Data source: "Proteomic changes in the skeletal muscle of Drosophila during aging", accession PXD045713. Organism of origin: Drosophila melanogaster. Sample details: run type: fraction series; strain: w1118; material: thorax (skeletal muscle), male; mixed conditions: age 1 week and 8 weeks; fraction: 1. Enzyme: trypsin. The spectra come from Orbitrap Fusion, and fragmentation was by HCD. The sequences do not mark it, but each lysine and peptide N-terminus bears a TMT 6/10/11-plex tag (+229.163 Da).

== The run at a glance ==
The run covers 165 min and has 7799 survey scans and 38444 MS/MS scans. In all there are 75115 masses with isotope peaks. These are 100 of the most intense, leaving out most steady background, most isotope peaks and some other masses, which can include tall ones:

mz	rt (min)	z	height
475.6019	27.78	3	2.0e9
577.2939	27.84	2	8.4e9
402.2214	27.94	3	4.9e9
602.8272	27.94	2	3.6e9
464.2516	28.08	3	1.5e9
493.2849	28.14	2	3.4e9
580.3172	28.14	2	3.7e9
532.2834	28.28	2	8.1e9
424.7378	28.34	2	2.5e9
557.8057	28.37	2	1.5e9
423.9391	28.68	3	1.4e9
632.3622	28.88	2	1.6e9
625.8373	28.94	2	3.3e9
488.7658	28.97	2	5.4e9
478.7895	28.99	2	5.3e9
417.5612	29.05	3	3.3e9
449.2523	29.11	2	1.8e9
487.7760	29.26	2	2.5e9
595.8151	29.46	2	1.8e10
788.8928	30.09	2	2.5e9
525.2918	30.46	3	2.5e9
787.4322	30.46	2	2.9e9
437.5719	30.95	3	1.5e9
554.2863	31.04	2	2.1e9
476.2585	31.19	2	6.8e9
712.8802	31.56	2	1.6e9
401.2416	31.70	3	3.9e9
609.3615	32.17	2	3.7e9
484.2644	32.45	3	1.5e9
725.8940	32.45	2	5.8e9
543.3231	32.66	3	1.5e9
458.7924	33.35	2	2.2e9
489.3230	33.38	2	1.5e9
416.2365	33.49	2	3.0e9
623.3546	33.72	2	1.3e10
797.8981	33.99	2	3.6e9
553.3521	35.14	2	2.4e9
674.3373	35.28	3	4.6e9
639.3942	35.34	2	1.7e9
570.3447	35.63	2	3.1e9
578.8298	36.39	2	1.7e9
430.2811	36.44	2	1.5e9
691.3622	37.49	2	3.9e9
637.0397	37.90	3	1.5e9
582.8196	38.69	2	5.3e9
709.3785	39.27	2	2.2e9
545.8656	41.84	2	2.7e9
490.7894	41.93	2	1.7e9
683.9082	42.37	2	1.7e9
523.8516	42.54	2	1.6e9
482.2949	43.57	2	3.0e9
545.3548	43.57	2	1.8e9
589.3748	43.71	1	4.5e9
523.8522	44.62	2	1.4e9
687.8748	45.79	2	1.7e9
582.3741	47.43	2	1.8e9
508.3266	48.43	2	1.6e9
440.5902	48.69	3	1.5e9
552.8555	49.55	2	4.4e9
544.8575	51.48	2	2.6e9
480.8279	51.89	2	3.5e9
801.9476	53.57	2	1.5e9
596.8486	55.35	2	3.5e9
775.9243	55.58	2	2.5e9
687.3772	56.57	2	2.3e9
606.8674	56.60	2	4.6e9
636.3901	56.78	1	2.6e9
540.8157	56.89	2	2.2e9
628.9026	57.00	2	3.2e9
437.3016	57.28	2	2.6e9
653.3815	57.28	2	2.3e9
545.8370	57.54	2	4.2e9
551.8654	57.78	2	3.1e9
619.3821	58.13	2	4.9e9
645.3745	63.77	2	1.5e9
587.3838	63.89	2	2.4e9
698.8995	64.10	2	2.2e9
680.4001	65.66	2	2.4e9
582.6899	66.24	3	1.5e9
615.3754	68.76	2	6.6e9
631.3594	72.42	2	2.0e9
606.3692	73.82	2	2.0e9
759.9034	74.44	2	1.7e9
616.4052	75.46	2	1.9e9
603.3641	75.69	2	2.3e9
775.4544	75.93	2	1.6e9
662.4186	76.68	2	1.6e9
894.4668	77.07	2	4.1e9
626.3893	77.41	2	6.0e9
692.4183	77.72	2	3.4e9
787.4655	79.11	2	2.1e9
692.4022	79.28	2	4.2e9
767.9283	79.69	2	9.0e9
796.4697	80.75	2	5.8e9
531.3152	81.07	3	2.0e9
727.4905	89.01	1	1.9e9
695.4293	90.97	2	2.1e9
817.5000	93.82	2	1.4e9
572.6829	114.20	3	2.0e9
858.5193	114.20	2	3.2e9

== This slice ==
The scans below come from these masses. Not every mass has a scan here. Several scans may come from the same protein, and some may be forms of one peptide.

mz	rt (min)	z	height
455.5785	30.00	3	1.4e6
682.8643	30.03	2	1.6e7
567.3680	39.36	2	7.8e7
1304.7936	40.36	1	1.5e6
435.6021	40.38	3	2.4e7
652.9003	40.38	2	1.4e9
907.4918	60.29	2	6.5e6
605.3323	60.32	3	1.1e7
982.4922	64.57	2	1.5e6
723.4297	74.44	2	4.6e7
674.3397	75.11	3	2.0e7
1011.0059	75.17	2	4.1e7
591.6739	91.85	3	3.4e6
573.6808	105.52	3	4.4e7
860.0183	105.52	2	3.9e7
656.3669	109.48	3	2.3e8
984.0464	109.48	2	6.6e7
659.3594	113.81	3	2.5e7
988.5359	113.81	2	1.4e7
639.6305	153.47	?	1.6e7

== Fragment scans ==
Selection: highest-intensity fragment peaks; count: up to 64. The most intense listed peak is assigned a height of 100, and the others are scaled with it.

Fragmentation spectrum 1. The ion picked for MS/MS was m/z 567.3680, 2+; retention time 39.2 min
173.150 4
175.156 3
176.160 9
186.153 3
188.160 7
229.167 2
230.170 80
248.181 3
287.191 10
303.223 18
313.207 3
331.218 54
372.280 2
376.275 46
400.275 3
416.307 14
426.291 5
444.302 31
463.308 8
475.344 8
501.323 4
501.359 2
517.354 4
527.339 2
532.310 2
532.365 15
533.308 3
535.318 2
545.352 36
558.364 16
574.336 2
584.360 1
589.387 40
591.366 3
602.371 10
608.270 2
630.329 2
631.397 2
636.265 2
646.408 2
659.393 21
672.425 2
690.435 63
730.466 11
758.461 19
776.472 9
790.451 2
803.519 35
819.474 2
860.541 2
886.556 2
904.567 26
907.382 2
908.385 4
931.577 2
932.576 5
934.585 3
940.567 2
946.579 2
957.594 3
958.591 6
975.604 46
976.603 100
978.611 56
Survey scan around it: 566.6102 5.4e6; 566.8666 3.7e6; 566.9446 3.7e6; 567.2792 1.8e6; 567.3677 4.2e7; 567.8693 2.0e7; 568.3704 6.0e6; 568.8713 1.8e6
Fragment matches: 376.275 -> y1 +K, 475.344 -> y2 +V, 532.365 -> y3 +G, 589.387 -> y4 +G, 690.435 -> y5 +T, 803.519 -> y6 +I, 331.218 -> b1 +T, 444.302 -> b2 +I, 545.352 -> b3 +T, 602.371 -> b4 +G, 659.393 -> b5 +G, 758.461 -> b6 +V, 672.425 -> y5-H2O, 426.291 -> b2-H2O, 527.339 -> b3-H2O, 584.360 -> b4-H2O, 303.223 -> a1, 416.307 -> a2, 517.354 -> a3, 631.397 -> a5, 730.466 -> a6, 558.364 -> parent-H2O²⁺, 230.170 -> cleaved tag
Peptide: TITGGVK
Assignment confidence: 99%

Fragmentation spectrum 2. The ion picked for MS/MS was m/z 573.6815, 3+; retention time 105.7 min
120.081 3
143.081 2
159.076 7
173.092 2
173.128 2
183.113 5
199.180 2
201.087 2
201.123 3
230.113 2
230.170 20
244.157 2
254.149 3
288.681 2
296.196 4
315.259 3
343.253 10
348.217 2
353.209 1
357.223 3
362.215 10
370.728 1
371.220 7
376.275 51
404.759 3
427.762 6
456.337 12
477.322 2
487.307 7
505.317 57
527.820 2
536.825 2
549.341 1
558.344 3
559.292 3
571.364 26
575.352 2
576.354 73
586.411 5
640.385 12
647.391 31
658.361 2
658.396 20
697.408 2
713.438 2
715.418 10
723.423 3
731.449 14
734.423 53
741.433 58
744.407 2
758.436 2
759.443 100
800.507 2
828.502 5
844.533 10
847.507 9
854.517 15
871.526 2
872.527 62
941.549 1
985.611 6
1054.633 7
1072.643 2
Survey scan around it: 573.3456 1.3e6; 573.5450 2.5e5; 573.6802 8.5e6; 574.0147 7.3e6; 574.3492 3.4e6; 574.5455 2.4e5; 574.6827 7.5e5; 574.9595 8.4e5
Fragment matches: 376.275 -> y1 +K, 505.317 -> y2 +E, 576.354 -> y3 +A, 288.681 -> y3²⁺, 647.391 -> y4 +A, 734.423 -> y5 +S, 847.507 -> y6 +L, 343.253 -> b1 +L, 456.337 -> b2 +I, 571.364 -> b3 +D, 658.396 -> b4 +S, 759.443 -> b5 +T, 872.527 -> b6 +L, 985.611 -> b7 +L, 1072.643 -> b8 +S, 487.307 -> y2-H2O, 244.157 -> y2-H2O²⁺, 558.344 -> y3-H2O, 640.385 -> b4-H2O, 741.433 -> b5-H2O, 854.517 -> b6-H2O, 1054.633 -> b8-H2O, 315.259 -> a1, 731.449 -> a5, 844.533 -> a6, 143.081 -> int. AA, 159.076 -> int. SA, 173.092 -> int. AE-CO, 173.128 -> int. LS-CO, 183.113 -> int. LS-H2O, 201.087 -> int. AE, 201.123 -> int. LS, 230.113 -> int. SAA, 230.170 -> cleaved tag
Peptide: LIDSTLLSAAEK
Assignment confidence: 99%

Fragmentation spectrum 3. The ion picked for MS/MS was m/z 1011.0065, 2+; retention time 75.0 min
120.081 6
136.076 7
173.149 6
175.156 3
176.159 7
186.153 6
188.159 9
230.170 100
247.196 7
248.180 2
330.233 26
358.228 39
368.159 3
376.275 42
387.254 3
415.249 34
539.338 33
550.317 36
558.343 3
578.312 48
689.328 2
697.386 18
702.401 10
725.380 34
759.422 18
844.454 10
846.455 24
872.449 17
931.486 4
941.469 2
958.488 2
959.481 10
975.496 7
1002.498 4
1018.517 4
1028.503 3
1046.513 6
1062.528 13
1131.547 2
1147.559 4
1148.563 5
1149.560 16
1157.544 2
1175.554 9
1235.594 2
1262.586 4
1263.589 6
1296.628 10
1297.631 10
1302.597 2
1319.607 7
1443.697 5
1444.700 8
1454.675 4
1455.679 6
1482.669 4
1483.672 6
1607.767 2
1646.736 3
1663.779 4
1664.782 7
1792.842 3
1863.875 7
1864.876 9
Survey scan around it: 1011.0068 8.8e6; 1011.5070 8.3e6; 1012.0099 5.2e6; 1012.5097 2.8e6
Fragment matches: 376.275 -> y1 +K, 539.338 -> y2 +Y, 702.401 -> y3 +Y, 759.422 -> y4 +G, 846.455 -> y5 +S, 975.496 -> y6 +E, 1062.528 -> y7 +S, 1149.560 -> y8 +S, 1296.628 -> y9 +F, 1443.697 -> y10 +F, 1663.779 -> y12 +GY, 358.228 -> b1 +Q, 415.249 -> b2 +G, 578.312 -> b3 +Y, 725.380 -> b4 +F, 872.449 -> b5 +F, 959.481 -> b6 +S, 1046.513 -> b7 +S, 1175.554 -> b8 +E, 1262.586 -> b9 +S, 1319.607 -> b10 +G, 1482.669 -> b11 +Y, 1131.547 -> y8-H2O, 941.469 -> b6-H2O, 1028.503 -> b7-H2O, 1157.544 -> b8-H2O, 330.233 -> a1, 387.254 -> a2, 550.317 -> a3, 697.386 -> a4, 844.454 -> a5, 931.486 -> a6, 1018.517 -> a7, 1147.559 -> a8, 1454.675 -> a11, 1002.498 -> parent-NH3²⁺, 368.159 -> int. GYF, 120.081 -> imm(F), 136.076 -> imm(Y), 230.170 -> cleaved tag, 1148.563 -> a8 M+1, 1263.589 -> b9 M+1, 1297.631 -> y9 M+1, 1444.700 -> y10 M+1, 1455.679 -> a11 M+1, 1483.672 -> b11 M+1, 1664.782 -> y12 M+1
Peptide: QGYFFSSESGYYK
Assignment confidence: 99%

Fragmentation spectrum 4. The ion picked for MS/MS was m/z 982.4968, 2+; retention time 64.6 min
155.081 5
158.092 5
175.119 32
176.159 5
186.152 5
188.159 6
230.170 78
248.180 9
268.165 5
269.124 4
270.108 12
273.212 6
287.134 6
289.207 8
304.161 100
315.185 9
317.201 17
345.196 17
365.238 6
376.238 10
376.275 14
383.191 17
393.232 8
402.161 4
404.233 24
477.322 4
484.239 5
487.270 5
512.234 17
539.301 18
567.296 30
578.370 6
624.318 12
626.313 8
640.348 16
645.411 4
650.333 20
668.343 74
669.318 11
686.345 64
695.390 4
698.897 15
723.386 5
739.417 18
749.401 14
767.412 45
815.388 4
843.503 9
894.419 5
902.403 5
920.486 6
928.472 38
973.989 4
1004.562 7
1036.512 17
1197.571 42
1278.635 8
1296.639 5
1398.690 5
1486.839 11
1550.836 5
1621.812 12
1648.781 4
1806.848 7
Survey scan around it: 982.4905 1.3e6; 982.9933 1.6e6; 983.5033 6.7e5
Fragment matches: 175.119 -> y1 +R, 304.161 -> y2 +E, 686.345 -> y6, 815.388 -> y7 +E, 928.472 -> y8 +L, 1197.571 -> y11 +PGD, 1296.639 -> y12 +V, 317.201 -> b1 +S, 404.233 -> b2 +S, 567.296 -> b3 +Y, 668.343 -> b4 +T, 767.412 -> b5 +V, 1036.512 -> b8 +PGD, 1278.635 -> b10 +LE, 158.092 -> y1-NH3, 287.134 -> y2-NH3, 402.161 -> y3-NH3, 669.318 -> y6-NH3, 650.333 -> b4-H2O, 749.401 -> b5-H2O, 289.207 -> a1, 376.238 -> a2, 539.301 -> a3, 640.348 -> a4, 739.417 -> a5, 155.081 -> int. PG, 268.165 -> int. PGL, 270.108 -> int. PGD, 383.191 -> int. PGDL, 512.234 -> int. PGDLE, 230.170 -> cleaved tag
Peptide: SSYTVPGDLEPGLDER
Assignment confidence: 99%

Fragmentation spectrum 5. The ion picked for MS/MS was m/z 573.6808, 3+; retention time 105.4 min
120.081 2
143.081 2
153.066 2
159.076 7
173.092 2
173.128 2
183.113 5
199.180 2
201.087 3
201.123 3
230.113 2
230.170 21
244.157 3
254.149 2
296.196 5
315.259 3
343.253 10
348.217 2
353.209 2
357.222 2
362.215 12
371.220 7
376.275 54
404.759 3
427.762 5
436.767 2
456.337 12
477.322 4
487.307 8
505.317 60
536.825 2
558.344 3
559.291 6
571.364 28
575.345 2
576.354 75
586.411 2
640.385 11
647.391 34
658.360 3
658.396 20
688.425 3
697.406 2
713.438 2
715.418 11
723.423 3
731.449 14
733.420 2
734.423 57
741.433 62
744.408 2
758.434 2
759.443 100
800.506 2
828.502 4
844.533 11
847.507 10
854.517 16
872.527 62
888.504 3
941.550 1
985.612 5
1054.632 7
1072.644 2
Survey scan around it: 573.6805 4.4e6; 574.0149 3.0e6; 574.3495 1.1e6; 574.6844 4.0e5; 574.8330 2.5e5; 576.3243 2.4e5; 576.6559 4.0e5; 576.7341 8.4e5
Same precursor as scan 2 and at about the same time. The peaks in common include that scan's b7, b8, y1, y2, y3, y4, y5 and y6.
Fragment matches: 376.275 -> y1 +K, 505.317 -> y2 +E, 576.354 -> y3 +A, 647.391 -> y4 +A, 734.423 -> y5 +S, 847.507 -> y6 +L, 343.253 -> b1 +L, 456.337 -> b2 +I, 571.364 -> b3 +D, 658.396 -> b4 +S, 759.443 -> b5 +T, 872.527 -> b6 +L, 985.612 -> b7 +L, 1072.644 -> b8 +S, 487.307 -> y2-H2O, 244.157 -> y2-H2O²⁺, 558.344 -> y3-H2O, 640.385 -> b4-H2O, 741.433 -> b5-H2O, 854.517 -> b6-H2O, 1054.632 -> b8-H2O, 315.259 -> a1, 731.449 -> a5, 844.533 -> a6, 143.081 -> int. AA, 159.076 -> int. SA, 173.092 -> int. AE-CO, 173.128 -> int. LS-CO, 183.113 -> int. LS-H2O, 201.087 -> int. AE, 201.123 -> int. LS, 230.113 -> int. SAA, 230.170 -> cleaved tag
Peptide: LIDSTLLSAAEK
Assignment confidence: 99%

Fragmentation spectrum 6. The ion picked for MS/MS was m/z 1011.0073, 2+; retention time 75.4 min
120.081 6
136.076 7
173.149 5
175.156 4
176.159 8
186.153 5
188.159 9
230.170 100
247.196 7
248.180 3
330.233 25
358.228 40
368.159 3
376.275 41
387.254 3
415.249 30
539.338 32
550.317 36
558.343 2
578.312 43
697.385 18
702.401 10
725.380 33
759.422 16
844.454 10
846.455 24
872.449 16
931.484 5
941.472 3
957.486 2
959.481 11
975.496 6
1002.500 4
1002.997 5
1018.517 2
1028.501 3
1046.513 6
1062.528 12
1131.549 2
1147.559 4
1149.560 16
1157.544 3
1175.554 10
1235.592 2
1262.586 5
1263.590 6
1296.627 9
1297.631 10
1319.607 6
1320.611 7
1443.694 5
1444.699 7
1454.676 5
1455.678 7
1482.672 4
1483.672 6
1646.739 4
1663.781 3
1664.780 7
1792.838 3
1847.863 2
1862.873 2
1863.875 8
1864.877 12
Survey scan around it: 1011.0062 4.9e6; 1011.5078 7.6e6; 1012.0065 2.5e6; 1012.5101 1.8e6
Same precursor as scan 3 and at about the same time. The peaks in common include that scan's y4, y5, y6, y7, y8, y9, y10 and y12.
Fragment matches: 376.275 -> y1 +K, 539.338 -> y2 +Y, 702.401 -> y3 +Y, 759.422 -> y4 +G, 846.455 -> y5 +S, 975.496 -> y6 +E, 1062.528 -> y7 +S, 1149.560 -> y8 +S, 1296.627 -> y9 +F, 1443.694 -> y10 +F, 1663.781 -> y12 +GY, 358.228 -> b1 +Q, 415.249 -> b2 +G, 578.312 -> b3 +Y, 725.380 -> b4 +F, 872.449 -> b5 +F, 959.481 -> b6 +S, 1046.513 -> b7 +S, 1175.554 -> b8 +E, 1262.586 -> b9 +S, 1319.607 -> b10 +G, 1482.672 -> b11 +Y, 957.486 -> y6-H2O, 1131.549 -> y8-H2O, 941.472 -> b6-H2O, 1028.501 -> b7-H2O, 1157.544 -> b8-H2O, 330.233 -> a1, 387.254 -> a2, 550.317 -> a3, 697.385 -> a4, 844.454 -> a5, 931.484 -> a6, 1018.517 -> a7, 1147.559 -> a8, 1454.676 -> a11, 368.159 -> int. GYF, 120.081 -> imm(F), 136.076 -> imm(Y), 230.170 -> cleaved tag, 1263.590 -> b9 M+1, 1297.631 -> y9 M+1, 1320.611 -> b10 M+1, 1444.699 -> y10 M+1, 1455.678 -> a11 M+1, 1483.672 -> b11 M+1
Peptide: QGYFFSSESGYYK
Assignment confidence: 99%

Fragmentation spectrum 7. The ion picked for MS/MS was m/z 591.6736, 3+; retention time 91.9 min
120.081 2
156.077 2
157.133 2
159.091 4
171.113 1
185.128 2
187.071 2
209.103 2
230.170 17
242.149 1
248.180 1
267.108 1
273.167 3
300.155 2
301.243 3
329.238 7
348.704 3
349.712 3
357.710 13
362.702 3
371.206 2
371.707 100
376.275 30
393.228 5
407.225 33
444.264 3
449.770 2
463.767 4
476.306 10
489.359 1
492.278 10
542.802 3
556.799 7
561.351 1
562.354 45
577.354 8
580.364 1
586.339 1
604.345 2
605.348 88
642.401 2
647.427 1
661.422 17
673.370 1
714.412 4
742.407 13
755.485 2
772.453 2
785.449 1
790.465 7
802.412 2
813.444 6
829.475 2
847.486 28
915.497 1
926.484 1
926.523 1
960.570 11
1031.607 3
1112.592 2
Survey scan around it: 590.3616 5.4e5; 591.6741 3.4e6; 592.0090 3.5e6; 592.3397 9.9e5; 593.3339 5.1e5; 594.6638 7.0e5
Fragment matches: 376.275 -> y1 +K, 562.354 -> y2 +W, 661.422 -> y3 +V, 790.465 -> y4 +E, 847.486 -> y5 +G, 960.570 -> y6 +L, 1031.607 -> y7 +A, 329.238 -> b1 +V, 476.306 -> b2 +F, 605.348 -> b3 +E, 742.407 -> b4 +H, 371.707 -> b4²⁺, 813.444 -> b5 +A, 407.225 -> b5²⁺, 926.523 -> b6 +L, 463.767 -> b6²⁺, 492.278 -> b7²⁺ +G, 1112.592 -> b8 +E, 556.799 -> b8²⁺, 273.167 -> y2-NH3²⁺, 772.453 -> y4-H2O, 829.475 -> y5-H2O, 362.702 -> b4-H2O²⁺, 301.243 -> a1, 577.354 -> a3, 714.412 -> a4, 785.449 -> a5, 157.133 -> int. AL-CO, 171.113 -> int. LG, 185.128 -> int. AL, 187.071 -> int. GE, 209.103 -> int. HA, 242.149 -> int. ALG, 267.108 -> int. EH, 300.155 -> int. LGE, 120.081 -> imm(F), 159.091 -> imm(W), 230.170 -> cleaved tag
Peptide: VFEHALGEVWK
Assignment confidence: 99%

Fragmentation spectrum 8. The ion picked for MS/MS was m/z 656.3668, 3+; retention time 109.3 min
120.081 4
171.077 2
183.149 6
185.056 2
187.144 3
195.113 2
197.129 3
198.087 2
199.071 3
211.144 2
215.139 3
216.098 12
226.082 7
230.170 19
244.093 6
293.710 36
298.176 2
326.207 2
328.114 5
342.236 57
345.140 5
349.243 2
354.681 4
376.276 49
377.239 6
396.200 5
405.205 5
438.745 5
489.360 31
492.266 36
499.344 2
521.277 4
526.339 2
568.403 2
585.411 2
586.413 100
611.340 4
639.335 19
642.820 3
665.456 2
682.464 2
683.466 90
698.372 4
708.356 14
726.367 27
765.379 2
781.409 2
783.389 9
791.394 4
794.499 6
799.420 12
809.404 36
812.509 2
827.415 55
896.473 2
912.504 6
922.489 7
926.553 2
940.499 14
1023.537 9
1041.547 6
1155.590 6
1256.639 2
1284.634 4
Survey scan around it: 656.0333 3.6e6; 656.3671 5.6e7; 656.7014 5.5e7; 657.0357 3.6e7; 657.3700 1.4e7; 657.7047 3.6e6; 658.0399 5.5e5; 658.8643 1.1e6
Fragment matches: 376.276 -> y1 +K, 489.360 -> y2 +L, 586.413 -> y3 +P, 293.710 -> y3²⁺, 683.466 -> y4 +P, 342.236 -> y4²⁺, 812.509 -> y5 +E, 926.553 -> y6 +N, 377.239 -> b1 +F, 492.266 -> b2 +D, 639.335 -> b3 +F, 726.367 -> b4 +S, 827.415 -> b5 +T, 940.499 -> b6 +I, 1041.547 -> b7 +T, 1155.590 -> b8 +N, 1284.634 -> b9 +E, 568.403 -> y3-H2O, 665.456 -> y4-H2O, 794.499 -> y5-H2O, 708.356 -> b4-H2O, 809.404 -> b5-H2O, 922.489 -> b6-H2O, 1023.537 -> b7-H2O, 349.243 -> a1, 611.340 -> a3, 698.372 -> a4, 799.420 -> a5, 912.504 -> a6, 1256.639 -> a9, 183.149 -> int. PL-CO, 187.144 -> int. TI-CO, 195.113 -> int. PP, 197.129 -> int. TI-H2O, 198.087 -> int. TN-H2O, 211.144 -> int. PL, 215.139 -> int. TI, 216.098 -> int. TN, 226.082 -> int. NE-H2O, 244.093 -> int. NE, 345.140 -> int. TNE, 120.081 -> imm(F), 230.170 -> cleaved tag
Peptide: FDFSTITNEPPLK
Assignment confidence: 99%

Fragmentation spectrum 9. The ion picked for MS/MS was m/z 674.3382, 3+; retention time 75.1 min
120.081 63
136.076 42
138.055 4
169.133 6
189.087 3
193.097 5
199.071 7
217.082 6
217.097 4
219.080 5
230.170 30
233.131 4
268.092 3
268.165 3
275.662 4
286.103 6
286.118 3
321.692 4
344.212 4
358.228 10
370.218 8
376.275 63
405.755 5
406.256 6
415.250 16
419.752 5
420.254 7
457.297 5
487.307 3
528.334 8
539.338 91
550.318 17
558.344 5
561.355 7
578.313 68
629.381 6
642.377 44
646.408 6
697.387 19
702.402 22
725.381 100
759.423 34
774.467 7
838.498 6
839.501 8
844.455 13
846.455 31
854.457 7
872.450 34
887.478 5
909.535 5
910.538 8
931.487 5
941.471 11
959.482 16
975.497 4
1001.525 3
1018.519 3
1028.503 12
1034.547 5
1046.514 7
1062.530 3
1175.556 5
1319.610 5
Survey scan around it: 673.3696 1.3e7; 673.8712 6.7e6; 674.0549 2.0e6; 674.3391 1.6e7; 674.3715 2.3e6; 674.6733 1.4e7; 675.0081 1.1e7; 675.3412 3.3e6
Same neutral mass as scan 3, in a different charge state and at about the same time. Shared peaks include that scan's b10, y1, y2, y3, y4, y5, y6 and y7.
Fragment matches: 376.275 -> y1 +K, 539.338 -> y2 +Y, 702.402 -> y3 +Y, 759.423 -> y4 +G, 846.455 -> y5 +S, 975.497 -> y6 +E, 1062.530 -> y7 +S, 358.228 -> b1 +Q, 415.250 -> b2 +G, 578.313 -> b3 +Y, 725.381 -> b4 +F, 872.450 -> b5 +F, 959.482 -> b6 +S, 1046.514 -> b7 +S, 1175.556 -> b8 +E, 1319.610 -> b10 +SG, 941.471 -> b6-H2O, 1028.503 -> b7-H2O, 550.318 -> a3, 697.387 -> a4, 844.455 -> a5, 931.487 -> a6, 1018.519 -> a7, 189.087 -> int. SE-CO, 199.071 -> int. SE-H2O, 217.082 -> int. SE, 120.081 -> imm(F), 136.076 -> imm(Y), 230.170 -> cleaved tag
Peptide: QGYFFSSESGYYK
Assignment confidence: 99%

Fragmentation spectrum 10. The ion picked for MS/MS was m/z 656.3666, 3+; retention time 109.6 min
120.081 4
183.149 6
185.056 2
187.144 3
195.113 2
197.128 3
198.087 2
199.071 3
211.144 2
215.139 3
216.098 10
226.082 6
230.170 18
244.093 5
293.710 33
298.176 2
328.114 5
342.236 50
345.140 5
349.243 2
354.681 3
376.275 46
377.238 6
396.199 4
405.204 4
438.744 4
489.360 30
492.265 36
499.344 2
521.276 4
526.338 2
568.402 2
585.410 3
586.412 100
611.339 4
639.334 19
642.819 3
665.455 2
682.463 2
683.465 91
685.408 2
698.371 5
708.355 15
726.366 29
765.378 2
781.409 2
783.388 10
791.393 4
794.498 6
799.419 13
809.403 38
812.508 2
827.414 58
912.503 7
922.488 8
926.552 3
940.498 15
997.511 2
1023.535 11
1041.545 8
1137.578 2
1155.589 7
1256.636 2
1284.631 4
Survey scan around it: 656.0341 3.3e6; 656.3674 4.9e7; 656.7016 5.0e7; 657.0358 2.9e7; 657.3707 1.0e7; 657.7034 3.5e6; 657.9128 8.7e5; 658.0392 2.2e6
Same precursor as scan 8 and at about the same time. Recurring here: scan 8's y1, y2, y3, y3²⁺, y4, y4²⁺, y5 and y6.
Fragment matches: 376.275 -> y1 +K, 489.360 -> y2 +L, 586.412 -> y3 +P, 293.710 -> y3²⁺, 683.465 -> y4 +P, 342.236 -> y4²⁺, 812.508 -> y5 +E, 926.552 -> y6 +N, 377.238 -> b1 +F, 492.265 -> b2 +D, 639.334 -> b3 +F, 726.366 -> b4 +S, 827.414 -> b5 +T, 940.498 -> b6 +I, 1041.545 -> b7 +T, 1155.589 -> b8 +N, 1284.631 -> b9 +E, 568.402 -> y3-H2O, 665.455 -> y4-H2O, 794.498 -> y5-H2O, 708.355 -> b4-H2O, 809.403 -> b5-H2O, 922.488 -> b6-H2O, 1023.535 -> b7-H2O, 1137.578 -> b8-H2O, 349.243 -> a1, 611.339 -> a3, 698.371 -> a4, 799.419 -> a5, 912.503 -> a6, 1256.636 -> a9, 183.149 -> int. PL-CO, 187.144 -> int. TI-CO, 195.113 -> int. PP, 197.128 -> int. TI-H2O, 198.087 -> int. TN-H2O, 211.144 -> int. PL, 215.139 -> int. TI, 216.098 -> int. TN, 226.082 -> int. NE-H2O, 244.093 -> int. NE, 345.140 -> int. TNE, 120.081 -> imm(F), 230.170 -> cleaved tag
Peptide: FDFSTITNEPPLK
Assignment confidence: 99%

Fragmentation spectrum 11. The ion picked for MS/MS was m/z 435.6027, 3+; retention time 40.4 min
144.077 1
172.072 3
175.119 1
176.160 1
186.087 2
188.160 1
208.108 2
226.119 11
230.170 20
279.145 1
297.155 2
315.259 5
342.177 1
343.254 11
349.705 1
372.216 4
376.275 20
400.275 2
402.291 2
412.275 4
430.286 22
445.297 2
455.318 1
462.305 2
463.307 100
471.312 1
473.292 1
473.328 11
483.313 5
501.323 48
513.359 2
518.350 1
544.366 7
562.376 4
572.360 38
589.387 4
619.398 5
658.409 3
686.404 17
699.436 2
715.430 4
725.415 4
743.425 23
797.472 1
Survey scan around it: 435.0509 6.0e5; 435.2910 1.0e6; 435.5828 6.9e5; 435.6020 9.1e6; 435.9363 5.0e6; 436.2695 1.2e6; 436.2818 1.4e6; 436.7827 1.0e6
Fragment matches: 376.275 -> y1 +K, 463.307 -> y2 +S, 562.376 -> y3 +V, 619.398 -> y4 +G, 343.254 -> b1 +L, 430.286 -> b2 +S, 501.323 -> b3 +A, 572.360 -> b4 +A, 686.404 -> b5 +N, 743.425 -> b6 +G, 445.297 -> y2-H2O, 544.366 -> y3-H2O, 715.430 -> y5-H2O, 412.275 -> b2-H2O, 483.313 -> b3-H2O, 725.415 -> b6-H2O, 315.259 -> a1, 402.291 -> a2, 473.328 -> a3, 658.409 -> a5, 144.077 -> int. NG-CO, 172.072 -> int. NG, 186.087 -> int. AN, 342.177 -> int. ANGV, 230.170 -> cleaved tag
Peptide: LSAANGVSK
Assignment confidence: 99%

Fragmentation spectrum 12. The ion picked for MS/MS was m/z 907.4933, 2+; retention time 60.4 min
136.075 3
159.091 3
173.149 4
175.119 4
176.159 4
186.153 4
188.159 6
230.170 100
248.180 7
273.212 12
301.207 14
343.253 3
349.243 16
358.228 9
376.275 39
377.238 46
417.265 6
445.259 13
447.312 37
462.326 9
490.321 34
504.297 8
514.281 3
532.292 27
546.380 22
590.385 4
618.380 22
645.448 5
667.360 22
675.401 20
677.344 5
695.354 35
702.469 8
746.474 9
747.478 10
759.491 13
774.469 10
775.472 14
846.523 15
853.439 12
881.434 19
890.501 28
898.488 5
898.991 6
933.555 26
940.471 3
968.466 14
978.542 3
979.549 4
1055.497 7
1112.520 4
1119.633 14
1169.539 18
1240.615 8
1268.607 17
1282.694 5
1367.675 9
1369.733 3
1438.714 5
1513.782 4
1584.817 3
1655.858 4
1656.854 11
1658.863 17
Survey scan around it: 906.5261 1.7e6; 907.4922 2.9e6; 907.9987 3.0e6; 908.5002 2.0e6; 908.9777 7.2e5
Fragment matches: 376.275 -> y1 +K, 447.312 -> y2 +A, 546.380 -> y3 +V, 645.448 -> y4 +V, 702.469 -> y5 +G, 759.491 -> y6 +G, 846.523 -> y7 +S, 933.555 -> y8 +S, 1119.633 -> y9 +W, 1282.694 -> y10 +Y, 1369.733 -> y11 +S, 1513.782 -> y13 +GS, 301.207 -> b1 +A, 358.228 -> b2 +G, 445.259 -> b3 +S, 532.292 -> b4 +S, 695.354 -> b5 +Y, 881.434 -> b6 +W, 968.466 -> b7 +S, 1055.497 -> b8 +S, 1112.520 -> b9 +G, 1169.539 -> b10 +G, 1268.607 -> b11 +V, 1367.675 -> b12 +V, 1438.714 -> b13 +A, 514.281 -> b4-H2O, 677.344 -> b5-H2O, 273.212 -> a1, 417.265 -> a3, 504.297 -> a4, 667.360 -> a5, 853.439 -> a6, 940.471 -> a7, 1240.615 -> a11, 898.488 -> parent-H2O²⁺, 136.075 -> imm(Y), 159.091 -> imm(W), 230.170 -> cleaved tag, 898.991 -> parent-H2O²⁺ M+1
Peptide: AGSSYWSSGGVVAK
Assignment confidence: 99%

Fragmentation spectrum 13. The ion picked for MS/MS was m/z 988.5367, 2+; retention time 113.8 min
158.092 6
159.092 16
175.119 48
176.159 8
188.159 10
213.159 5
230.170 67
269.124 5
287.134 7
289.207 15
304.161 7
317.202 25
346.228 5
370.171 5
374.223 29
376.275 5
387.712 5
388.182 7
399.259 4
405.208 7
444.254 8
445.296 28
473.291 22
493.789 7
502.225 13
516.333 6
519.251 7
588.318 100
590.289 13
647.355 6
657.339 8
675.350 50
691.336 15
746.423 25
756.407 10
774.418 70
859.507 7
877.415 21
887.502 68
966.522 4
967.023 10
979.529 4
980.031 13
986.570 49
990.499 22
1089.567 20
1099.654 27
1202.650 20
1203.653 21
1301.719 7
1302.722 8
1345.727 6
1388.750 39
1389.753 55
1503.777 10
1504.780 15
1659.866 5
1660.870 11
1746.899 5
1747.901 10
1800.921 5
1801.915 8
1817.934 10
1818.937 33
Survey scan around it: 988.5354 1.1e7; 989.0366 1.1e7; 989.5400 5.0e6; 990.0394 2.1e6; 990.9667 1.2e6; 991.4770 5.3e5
Fragment matches: 175.119 -> y1 +R, 304.161 -> y2 +E, 405.208 -> y3 +T, 519.251 -> y4 +N, 590.289 -> y5 +A, 691.336 -> y6 +T, 877.415 -> y7 +W, 990.499 -> y8 +L, 1089.567 -> y9 +V, 1202.650 -> y10 +I, 1301.719 -> y11 +V, 1388.750 -> y12 +S, 1503.777 -> y13 +D, 1659.866 -> y15 +GV, 317.202 -> b1 +S, 374.223 -> b2 +G, 473.291 -> b3 +V, 588.318 -> b4 +D, 675.350 -> b5 +S, 774.418 -> b6 +V, 887.502 -> b7 +I, 986.570 -> b8 +V, 1099.654 -> b9 +L, 158.092 -> y1-NH3, 287.134 -> y2-NH3, 388.182 -> y3-NH3, 502.225 -> y4-NH3, 657.339 -> b5-H2O, 756.407 -> b6-H2O, 289.207 -> a1, 346.228 -> a2, 445.296 -> a3, 647.355 -> a5, 746.423 -> a6, 859.507 -> a7, 979.529 -> parent-H2O²⁺, 213.159 -> int. VI, 399.259 -> int. SVIV, 159.092 -> imm(W), 230.170 -> cleaved tag, 1203.653 -> y10 M+1, 1302.722 -> y11 M+1, 1389.753 -> y12 M+1, 1504.780 -> y13 M+1
Peptide: SGVDSVIVLWTANTER
Assignment confidence: 99%

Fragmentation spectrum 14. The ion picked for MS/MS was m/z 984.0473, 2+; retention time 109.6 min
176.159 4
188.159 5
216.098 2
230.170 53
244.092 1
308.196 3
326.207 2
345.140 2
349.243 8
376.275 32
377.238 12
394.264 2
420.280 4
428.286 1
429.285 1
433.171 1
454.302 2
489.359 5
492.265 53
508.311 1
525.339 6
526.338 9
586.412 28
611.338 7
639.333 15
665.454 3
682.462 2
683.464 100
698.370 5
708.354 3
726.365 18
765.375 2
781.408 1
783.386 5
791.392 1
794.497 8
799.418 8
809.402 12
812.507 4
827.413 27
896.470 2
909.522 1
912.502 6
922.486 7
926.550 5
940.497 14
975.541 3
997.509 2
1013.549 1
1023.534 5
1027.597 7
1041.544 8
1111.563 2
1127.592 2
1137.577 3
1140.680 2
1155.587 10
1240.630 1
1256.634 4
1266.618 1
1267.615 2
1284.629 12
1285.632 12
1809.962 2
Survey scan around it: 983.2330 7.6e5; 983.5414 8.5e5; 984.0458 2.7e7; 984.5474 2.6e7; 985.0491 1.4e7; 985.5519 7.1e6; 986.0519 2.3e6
Same neutral mass as scan 8, in a different charge state and at about the same time. The peaks in common include scan 8's b8, b9, y1, y2, y3, y4, y5 and y6.
Fragment matches: 376.275 -> y1 +K, 489.359 -> y2 +L, 586.412 -> y3 +P, 683.464 -> y4 +P, 812.507 -> y5 +E, 926.550 -> y6 +N, 1027.597 -> y7 +T, 1140.680 -> y8 +I, 377.238 -> b1 +F, 492.265 -> b2 +D, 639.333 -> b3 +F, 726.365 -> b4 +S, 827.413 -> b5 +T, 940.497 -> b6 +I, 1041.544 -> b7 +T, 1155.587 -> b8 +N, 1284.629 -> b9 +E, 665.454 -> y4-H2O, 794.497 -> y5-H2O, 909.522 -> y6-NH3, 708.354 -> b4-H2O, 809.402 -> b5-H2O, 922.486 -> b6-H2O, 1023.534 -> b7-H2O, 1137.577 -> b8-H2O, 1266.618 -> b9-H2O, 349.243 -> a1, 611.338 -> a3, 698.370 -> a4, 799.418 -> a5, 912.502 -> a6, 1013.549 -> a7, 1127.592 -> a8, 1256.634 -> a9, 975.541 -> parent-NH3²⁺, 216.098 -> int. TN, 244.092 -> int. NE, 308.196 -> int. PPL, 345.140 -> int. TNE, 230.170 -> cleaved tag, 1267.615 -> b9-H2O M+1, 1285.632 -> b9 M+1
Peptide: FDFSTITNEPPLK
Assignment confidence: 99%

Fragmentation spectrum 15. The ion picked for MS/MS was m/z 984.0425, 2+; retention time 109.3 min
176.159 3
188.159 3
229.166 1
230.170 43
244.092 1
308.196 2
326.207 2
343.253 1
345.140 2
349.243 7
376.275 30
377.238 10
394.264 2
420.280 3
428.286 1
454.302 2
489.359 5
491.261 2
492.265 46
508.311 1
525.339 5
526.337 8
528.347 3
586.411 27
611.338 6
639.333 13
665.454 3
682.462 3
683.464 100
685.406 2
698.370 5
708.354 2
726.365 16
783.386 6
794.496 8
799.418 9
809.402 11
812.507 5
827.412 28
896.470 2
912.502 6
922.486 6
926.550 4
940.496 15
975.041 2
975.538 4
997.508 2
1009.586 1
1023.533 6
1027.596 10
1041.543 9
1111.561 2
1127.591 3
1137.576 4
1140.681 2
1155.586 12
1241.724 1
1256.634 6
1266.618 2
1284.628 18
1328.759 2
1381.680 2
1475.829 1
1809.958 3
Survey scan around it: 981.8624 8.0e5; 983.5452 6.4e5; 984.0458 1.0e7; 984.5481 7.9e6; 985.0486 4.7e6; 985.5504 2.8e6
Same neutral mass as scan 10, at another charge and at about the same time. Recurring here: scan 10's b8, b9, y1, y2, y3, y4, y5 and y6.
Fragment matches: 376.275 -> y1 +K, 489.359 -> y2 +L, 586.411 -> y3 +P, 683.464 -> y4 +P, 812.507 -> y5 +E, 926.550 -> y6 +N, 1027.596 -> y7 +T, 1140.681 -> y8 +I, 1241.724 -> y9 +T, 1328.759 -> y10 +S, 1475.829 -> y11 +F, 377.238 -> b1 +F, 492.265 -> b2 +D, 639.333 -> b3 +F, 726.365 -> b4 +S, 827.412 -> b5 +T, 940.496 -> b6 +I, 1041.543 -> b7 +T, 1155.586 -> b8 +N, 1284.628 -> b9 +E, 1381.680 -> b10 +P, 665.454 -> y4-H2O, 794.496 -> y5-H2O, 1009.586 -> y7-H2O, 708.354 -> b4-H2O, 809.402 -> b5-H2O, 922.486 -> b6-H2O, 1023.533 -> b7-H2O, 1137.576 -> b8-H2O, 1266.618 -> b9-H2O, 349.243 -> a1, 611.338 -> a3, 698.370 -> a4, 799.418 -> a5, 912.502 -> a6, 1127.591 -> a8, 1256.634 -> a9, 975.041 -> parent-H2O²⁺, 975.538 -> parent-NH3²⁺, 244.092 -> int. NE, 308.196 -> int. PPL, 345.140 -> int. TNE, 230.170 -> cleaved tag
Peptide: FDFSTITNEPPLK
Assignment confidence: 99%

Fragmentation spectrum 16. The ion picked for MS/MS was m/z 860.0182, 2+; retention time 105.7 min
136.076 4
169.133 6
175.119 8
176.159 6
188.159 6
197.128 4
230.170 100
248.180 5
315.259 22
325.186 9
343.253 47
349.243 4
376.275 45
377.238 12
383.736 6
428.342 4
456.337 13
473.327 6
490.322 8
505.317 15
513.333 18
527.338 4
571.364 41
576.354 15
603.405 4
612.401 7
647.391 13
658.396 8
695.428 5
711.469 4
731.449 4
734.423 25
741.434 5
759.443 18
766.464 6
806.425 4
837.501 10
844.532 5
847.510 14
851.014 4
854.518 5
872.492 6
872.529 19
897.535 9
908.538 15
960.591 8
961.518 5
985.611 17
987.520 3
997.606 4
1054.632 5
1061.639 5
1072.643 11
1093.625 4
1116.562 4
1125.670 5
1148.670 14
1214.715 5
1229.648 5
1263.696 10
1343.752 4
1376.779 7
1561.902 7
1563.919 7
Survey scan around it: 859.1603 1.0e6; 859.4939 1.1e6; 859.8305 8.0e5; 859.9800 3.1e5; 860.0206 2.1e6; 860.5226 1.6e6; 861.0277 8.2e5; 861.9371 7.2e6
The same neutral mass as scan 2, at another charge and at about the same time. The peaks in common include scan 2's b7, b8, y1, y2, y3, y4, y5 and y6.
Fragment matches: 376.275 -> y1 +K, 505.317 -> y2 +E, 576.354 -> y3 +A, 647.391 -> y4 +A, 734.423 -> y5 +S, 847.510 -> y6 +L, 960.591 -> y7 +L, 1061.639 -> y8 +T, 1148.670 -> y9 +S, 1263.696 -> y10 +D, 1376.779 -> y11 +I, 343.253 -> b1 +L, 456.337 -> b2 +I, 571.364 -> b3 +D, 658.396 -> b4 +S, 759.443 -> b5 +T, 872.529 -> b6 +L, 985.611 -> b7 +L, 1072.643 -> b8 +S, 1214.715 -> b10 +AA, 1343.752 -> b11 +E, 741.434 -> b5-H2O, 854.518 -> b6-H2O, 1054.632 -> b8-H2O, 1125.670 -> b9-H2O, 315.259 -> a1, 428.342 -> a2, 731.449 -> a5, 844.532 -> a6, 851.014 -> parent-H2O²⁺, 230.170 -> cleaved tag
Peptide: LIDSTLLSAAEK
Assignment confidence: 99%

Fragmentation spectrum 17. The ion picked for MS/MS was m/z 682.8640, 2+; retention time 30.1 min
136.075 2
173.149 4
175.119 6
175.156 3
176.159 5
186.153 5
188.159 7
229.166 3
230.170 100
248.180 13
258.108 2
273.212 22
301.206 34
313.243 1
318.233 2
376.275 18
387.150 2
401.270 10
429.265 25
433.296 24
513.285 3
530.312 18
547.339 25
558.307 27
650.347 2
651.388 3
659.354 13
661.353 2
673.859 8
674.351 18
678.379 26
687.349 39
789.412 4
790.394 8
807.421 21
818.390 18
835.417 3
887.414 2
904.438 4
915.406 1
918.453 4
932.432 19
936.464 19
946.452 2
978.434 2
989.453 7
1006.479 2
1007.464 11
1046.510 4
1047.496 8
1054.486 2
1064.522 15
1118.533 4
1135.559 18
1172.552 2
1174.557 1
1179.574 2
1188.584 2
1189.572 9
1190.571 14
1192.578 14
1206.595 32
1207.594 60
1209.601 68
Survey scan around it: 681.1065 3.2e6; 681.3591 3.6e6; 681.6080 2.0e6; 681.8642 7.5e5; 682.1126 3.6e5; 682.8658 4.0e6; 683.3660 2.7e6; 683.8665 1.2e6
Fragment matches: 376.275 -> y1 +K, 433.296 -> y2 +G, 547.339 -> y3 +N, 678.379 -> y4 +M, 807.421 -> y5 +E, 936.464 -> y6 +E, 1064.522 -> y7 +Q, 301.206 -> b1 +A, 429.265 -> b2 +Q, 558.307 -> b3 +E, 687.349 -> b4 +E, 818.390 -> b5 +M, 932.432 -> b6 +N, 989.453 -> b7 +G, 661.353 -> y4-NH3, 789.412 -> y5-H2O, 790.394 -> y5-NH3, 918.453 -> y6-H2O, 1046.510 -> y7-H2O, 1047.496 -> y7-NH3, 915.406 -> b6-NH3, 273.212 -> a1, 401.270 -> a2, 530.312 -> a3, 659.354 -> a4, 904.438 -> a6, 673.859 -> parent-H2O²⁺, 674.351 -> parent-NH3²⁺, 258.108 -> int. QE, 387.150 -> int. QEE, 230.170 -> cleaved tag
Peptide: AQEEMNGK
Assignment confidence: 99%

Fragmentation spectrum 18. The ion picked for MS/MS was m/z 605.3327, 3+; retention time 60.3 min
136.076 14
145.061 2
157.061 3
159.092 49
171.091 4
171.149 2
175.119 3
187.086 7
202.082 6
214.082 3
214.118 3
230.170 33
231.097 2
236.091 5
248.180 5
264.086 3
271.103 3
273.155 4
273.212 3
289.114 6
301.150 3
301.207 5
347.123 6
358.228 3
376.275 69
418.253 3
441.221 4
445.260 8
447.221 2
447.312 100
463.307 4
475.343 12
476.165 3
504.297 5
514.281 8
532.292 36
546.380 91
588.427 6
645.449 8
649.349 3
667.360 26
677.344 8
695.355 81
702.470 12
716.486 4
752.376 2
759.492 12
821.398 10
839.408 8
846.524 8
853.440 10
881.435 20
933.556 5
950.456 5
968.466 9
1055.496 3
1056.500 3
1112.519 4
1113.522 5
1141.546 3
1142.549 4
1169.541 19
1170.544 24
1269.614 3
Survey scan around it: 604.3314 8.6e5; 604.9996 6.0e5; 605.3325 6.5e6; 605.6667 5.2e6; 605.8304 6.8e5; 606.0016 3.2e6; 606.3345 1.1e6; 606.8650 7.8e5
Same neutral mass as scan 12, at another charge and at about the same time. Recurring here: that scan's y1, y2, y3, y4, y5, y6, y7 and y8.
Fragment matches: 376.275 -> y1 +K, 447.312 -> y2 +A, 546.380 -> y3 +V, 645.449 -> y4 +V, 702.470 -> y5 +G, 759.492 -> y6 +G, 846.524 -> y7 +S, 933.556 -> y8 +S, 301.207 -> b1 +A, 358.228 -> b2 +G, 445.260 -> b3 +S, 532.292 -> b4 +S, 695.355 -> b5 +Y, 881.435 -> b6 +W, 968.466 -> b7 +S, 1055.496 -> b8 +S, 1112.519 -> b9 +G, 1169.541 -> b10 +G, 514.281 -> b4-H2O, 677.344 -> b5-H2O, 950.456 -> b7-H2O, 273.212 -> a1, 504.297 -> a4, 667.360 -> a5, 853.440 -> a6, 1141.546 -> a10, 145.061 -> int. GS, 202.082 -> int. SGG, 214.118 -> int. GGV, 289.114 -> int. SSGG, 301.150 -> int. SGGV, 136.076 -> imm(Y), 159.092 -> imm(W), 230.170 -> cleaved tag, 1056.500 -> b8 M+1, 1113.522 -> b9 M+1, 1142.549 -> a10 M+1, 1170.544 -> b10 M+1
Peptide: AGSSYWSSGGVVAK
Assignment confidence: 99%

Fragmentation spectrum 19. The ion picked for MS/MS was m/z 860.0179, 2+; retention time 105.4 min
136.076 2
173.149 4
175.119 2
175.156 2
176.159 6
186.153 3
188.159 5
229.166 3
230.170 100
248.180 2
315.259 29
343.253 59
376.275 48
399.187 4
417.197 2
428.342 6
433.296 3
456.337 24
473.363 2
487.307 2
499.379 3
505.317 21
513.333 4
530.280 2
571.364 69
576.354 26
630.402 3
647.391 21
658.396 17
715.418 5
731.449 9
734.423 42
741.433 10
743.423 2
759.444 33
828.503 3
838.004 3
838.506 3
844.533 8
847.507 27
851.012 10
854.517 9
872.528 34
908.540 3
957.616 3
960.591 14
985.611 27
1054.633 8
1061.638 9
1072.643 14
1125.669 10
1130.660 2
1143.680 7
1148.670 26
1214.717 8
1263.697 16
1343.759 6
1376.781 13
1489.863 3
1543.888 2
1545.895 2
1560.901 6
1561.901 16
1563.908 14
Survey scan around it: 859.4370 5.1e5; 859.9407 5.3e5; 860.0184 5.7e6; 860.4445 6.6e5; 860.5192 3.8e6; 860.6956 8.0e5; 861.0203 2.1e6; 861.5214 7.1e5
Same precursor as scan 16 and at about the same time. The peaks in common include scan 16's y4, y5, y6, y7, y8, y9, y10 and y11.
Fragment matches: 376.275 -> y1 +K, 505.317 -> y2 +E, 576.354 -> y3 +A, 647.391 -> y4 +A, 734.423 -> y5 +S, 847.507 -> y6 +L, 960.591 -> y7 +L, 1061.638 -> y8 +T, 1148.670 -> y9 +S, 1263.697 -> y10 +D, 1376.781 -> y11 +I, 343.253 -> b1 +L, 456.337 -> b2 +I, 571.364 -> b3 +D, 658.396 -> b4 +S, 759.444 -> b5 +T, 872.528 -> b6 +L, 985.611 -> b7 +L, 1072.643 -> b8 +S, 1143.680 -> b9 +A, 1214.717 -> b10 +A, 1343.759 -> b11 +E, 487.307 -> y2-H2O, 1130.660 -> y9-H2O, 741.433 -> b5-H2O, 854.517 -> b6-H2O, 1054.633 -> b8-H2O, 1125.669 -> b9-H2O, 315.259 -> a1, 428.342 -> a2, 630.402 -> a4, 731.449 -> a5, 844.533 -> a6, 957.616 -> a7, 851.012 -> parent-H2O²⁺, 417.197 -> int. IDST, 230.170 -> cleaved tag
Peptide: LIDSTLLSAAEK
Assignment confidence: 99%

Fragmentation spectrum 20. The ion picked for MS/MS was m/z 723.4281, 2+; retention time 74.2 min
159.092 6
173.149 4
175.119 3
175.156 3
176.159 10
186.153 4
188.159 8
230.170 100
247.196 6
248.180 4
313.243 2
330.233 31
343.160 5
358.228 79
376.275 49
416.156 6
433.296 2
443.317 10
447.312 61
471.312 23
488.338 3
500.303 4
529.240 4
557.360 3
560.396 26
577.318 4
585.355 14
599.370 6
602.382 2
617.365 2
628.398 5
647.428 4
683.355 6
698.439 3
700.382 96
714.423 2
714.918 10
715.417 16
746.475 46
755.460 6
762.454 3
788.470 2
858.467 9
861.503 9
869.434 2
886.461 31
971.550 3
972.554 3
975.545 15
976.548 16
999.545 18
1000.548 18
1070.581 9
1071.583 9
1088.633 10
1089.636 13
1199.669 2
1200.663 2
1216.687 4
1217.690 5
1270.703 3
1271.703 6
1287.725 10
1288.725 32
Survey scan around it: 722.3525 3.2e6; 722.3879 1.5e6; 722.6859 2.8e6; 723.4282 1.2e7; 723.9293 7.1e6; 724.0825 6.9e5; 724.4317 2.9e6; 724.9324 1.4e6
Fragment matches: 376.275 -> y1 +K, 447.312 -> y2 +A, 560.396 -> y3 +I, 746.475 -> y4 +W, 861.503 -> y5 +D, 975.545 -> y6 +N, 1088.633 -> y7 +I, 358.228 -> b1 +Q, 471.312 -> b2 +I, 585.355 -> b3 +N, 700.382 -> b4 +D, 886.461 -> b5 +W, 999.545 -> b6 +I, 1070.581 -> b7 +A, 683.355 -> b4-NH3, 869.434 -> b5-NH3, 330.233 -> a1, 443.317 -> a2, 557.360 -> a3, 858.467 -> a5, 971.550 -> a6, 714.423 -> parent-H2O²⁺, 714.918 -> parent-NH3²⁺, 343.160 -> int. IND, 416.156 -> int. NDW, 529.240 -> int. INDW, 159.092 -> imm(W), 230.170 -> cleaved tag, 715.417 -> parent-NH3²⁺ M+1, 972.554 -> a6 M+1, 976.548 -> y6 M+1, 1000.548 -> b6 M+1, 1071.583 -> b7 M+1, 1089.636 -> y7 M+1
Peptide: QINDWIAK
Assignment confidence: 99%

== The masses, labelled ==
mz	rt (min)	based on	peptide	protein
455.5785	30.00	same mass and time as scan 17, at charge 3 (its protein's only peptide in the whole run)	AQEEMNGK	RE70333p (Q9VZE4) (rests on one peptide)
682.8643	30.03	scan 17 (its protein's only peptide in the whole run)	AQEEMNGK	RE70333p (Q9VZE4) (rests on one peptide)
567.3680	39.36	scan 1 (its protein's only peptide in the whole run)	TITGGVK	Fkbp39 (rests on one peptide)
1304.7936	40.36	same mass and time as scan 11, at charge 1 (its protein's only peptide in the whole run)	LSAANGVSK	Pgm1 (rests on one peptide)
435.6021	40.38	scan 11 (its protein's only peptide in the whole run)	LSAANGVSK	Pgm1 (rests on one peptide)
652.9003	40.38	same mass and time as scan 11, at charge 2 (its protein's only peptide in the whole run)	LSAANGVSK	Pgm1 (rests on one peptide)
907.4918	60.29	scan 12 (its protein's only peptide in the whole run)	AGSSYWSSGGVVAK	betaTry (rests on one peptide)
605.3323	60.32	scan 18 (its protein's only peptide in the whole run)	AGSSYWSSGGVVAK	betaTry (rests on one peptide)
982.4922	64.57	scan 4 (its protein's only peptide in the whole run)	SSYTVPGDLEPGLDER	Pdk1 (rests on one peptide)
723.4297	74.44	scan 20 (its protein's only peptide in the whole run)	QINDWIAK	Spn88Ea (rests on one peptide)
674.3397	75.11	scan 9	QGYFFSSESGYYK	RE14195p (Q9VG44)
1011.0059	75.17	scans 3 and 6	QGYFFSSESGYYK	RE14195p (Q9VG44)
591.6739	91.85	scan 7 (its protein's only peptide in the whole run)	VFEHALGEVWK	RH33377p (Q9VTY5) (rests on one peptide)
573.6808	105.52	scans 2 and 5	LIDSTLLSAAEK	RE14195p (Q9VG44)
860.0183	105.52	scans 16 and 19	LIDSTLLSAAEK	RE14195p (Q9VG44)
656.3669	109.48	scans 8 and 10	FDFSTITNEPPLK	Inos
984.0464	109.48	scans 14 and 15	FDFSTITNEPPLK	Inos
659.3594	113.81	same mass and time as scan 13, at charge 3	SGVDSVIVLWTANTER	Inos
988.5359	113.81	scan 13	SGVDSVIVLWTANTER	Inos
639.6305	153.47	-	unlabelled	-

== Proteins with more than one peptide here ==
- Scans 2, 3, 5, 6, 9, 16 and 19: 2 peptides of RE14195p (Dmel\CG6225, Q9VG44). These scans cover residues 558-570 and 612-623 of its 704 residues.
- Scans 8, 10, 13, 14 and 15: 2 peptides of Inositol-3-phosphate synthase (Inos, O97477). These scans cover residues 221-236 and 514-526 of its 565 residues.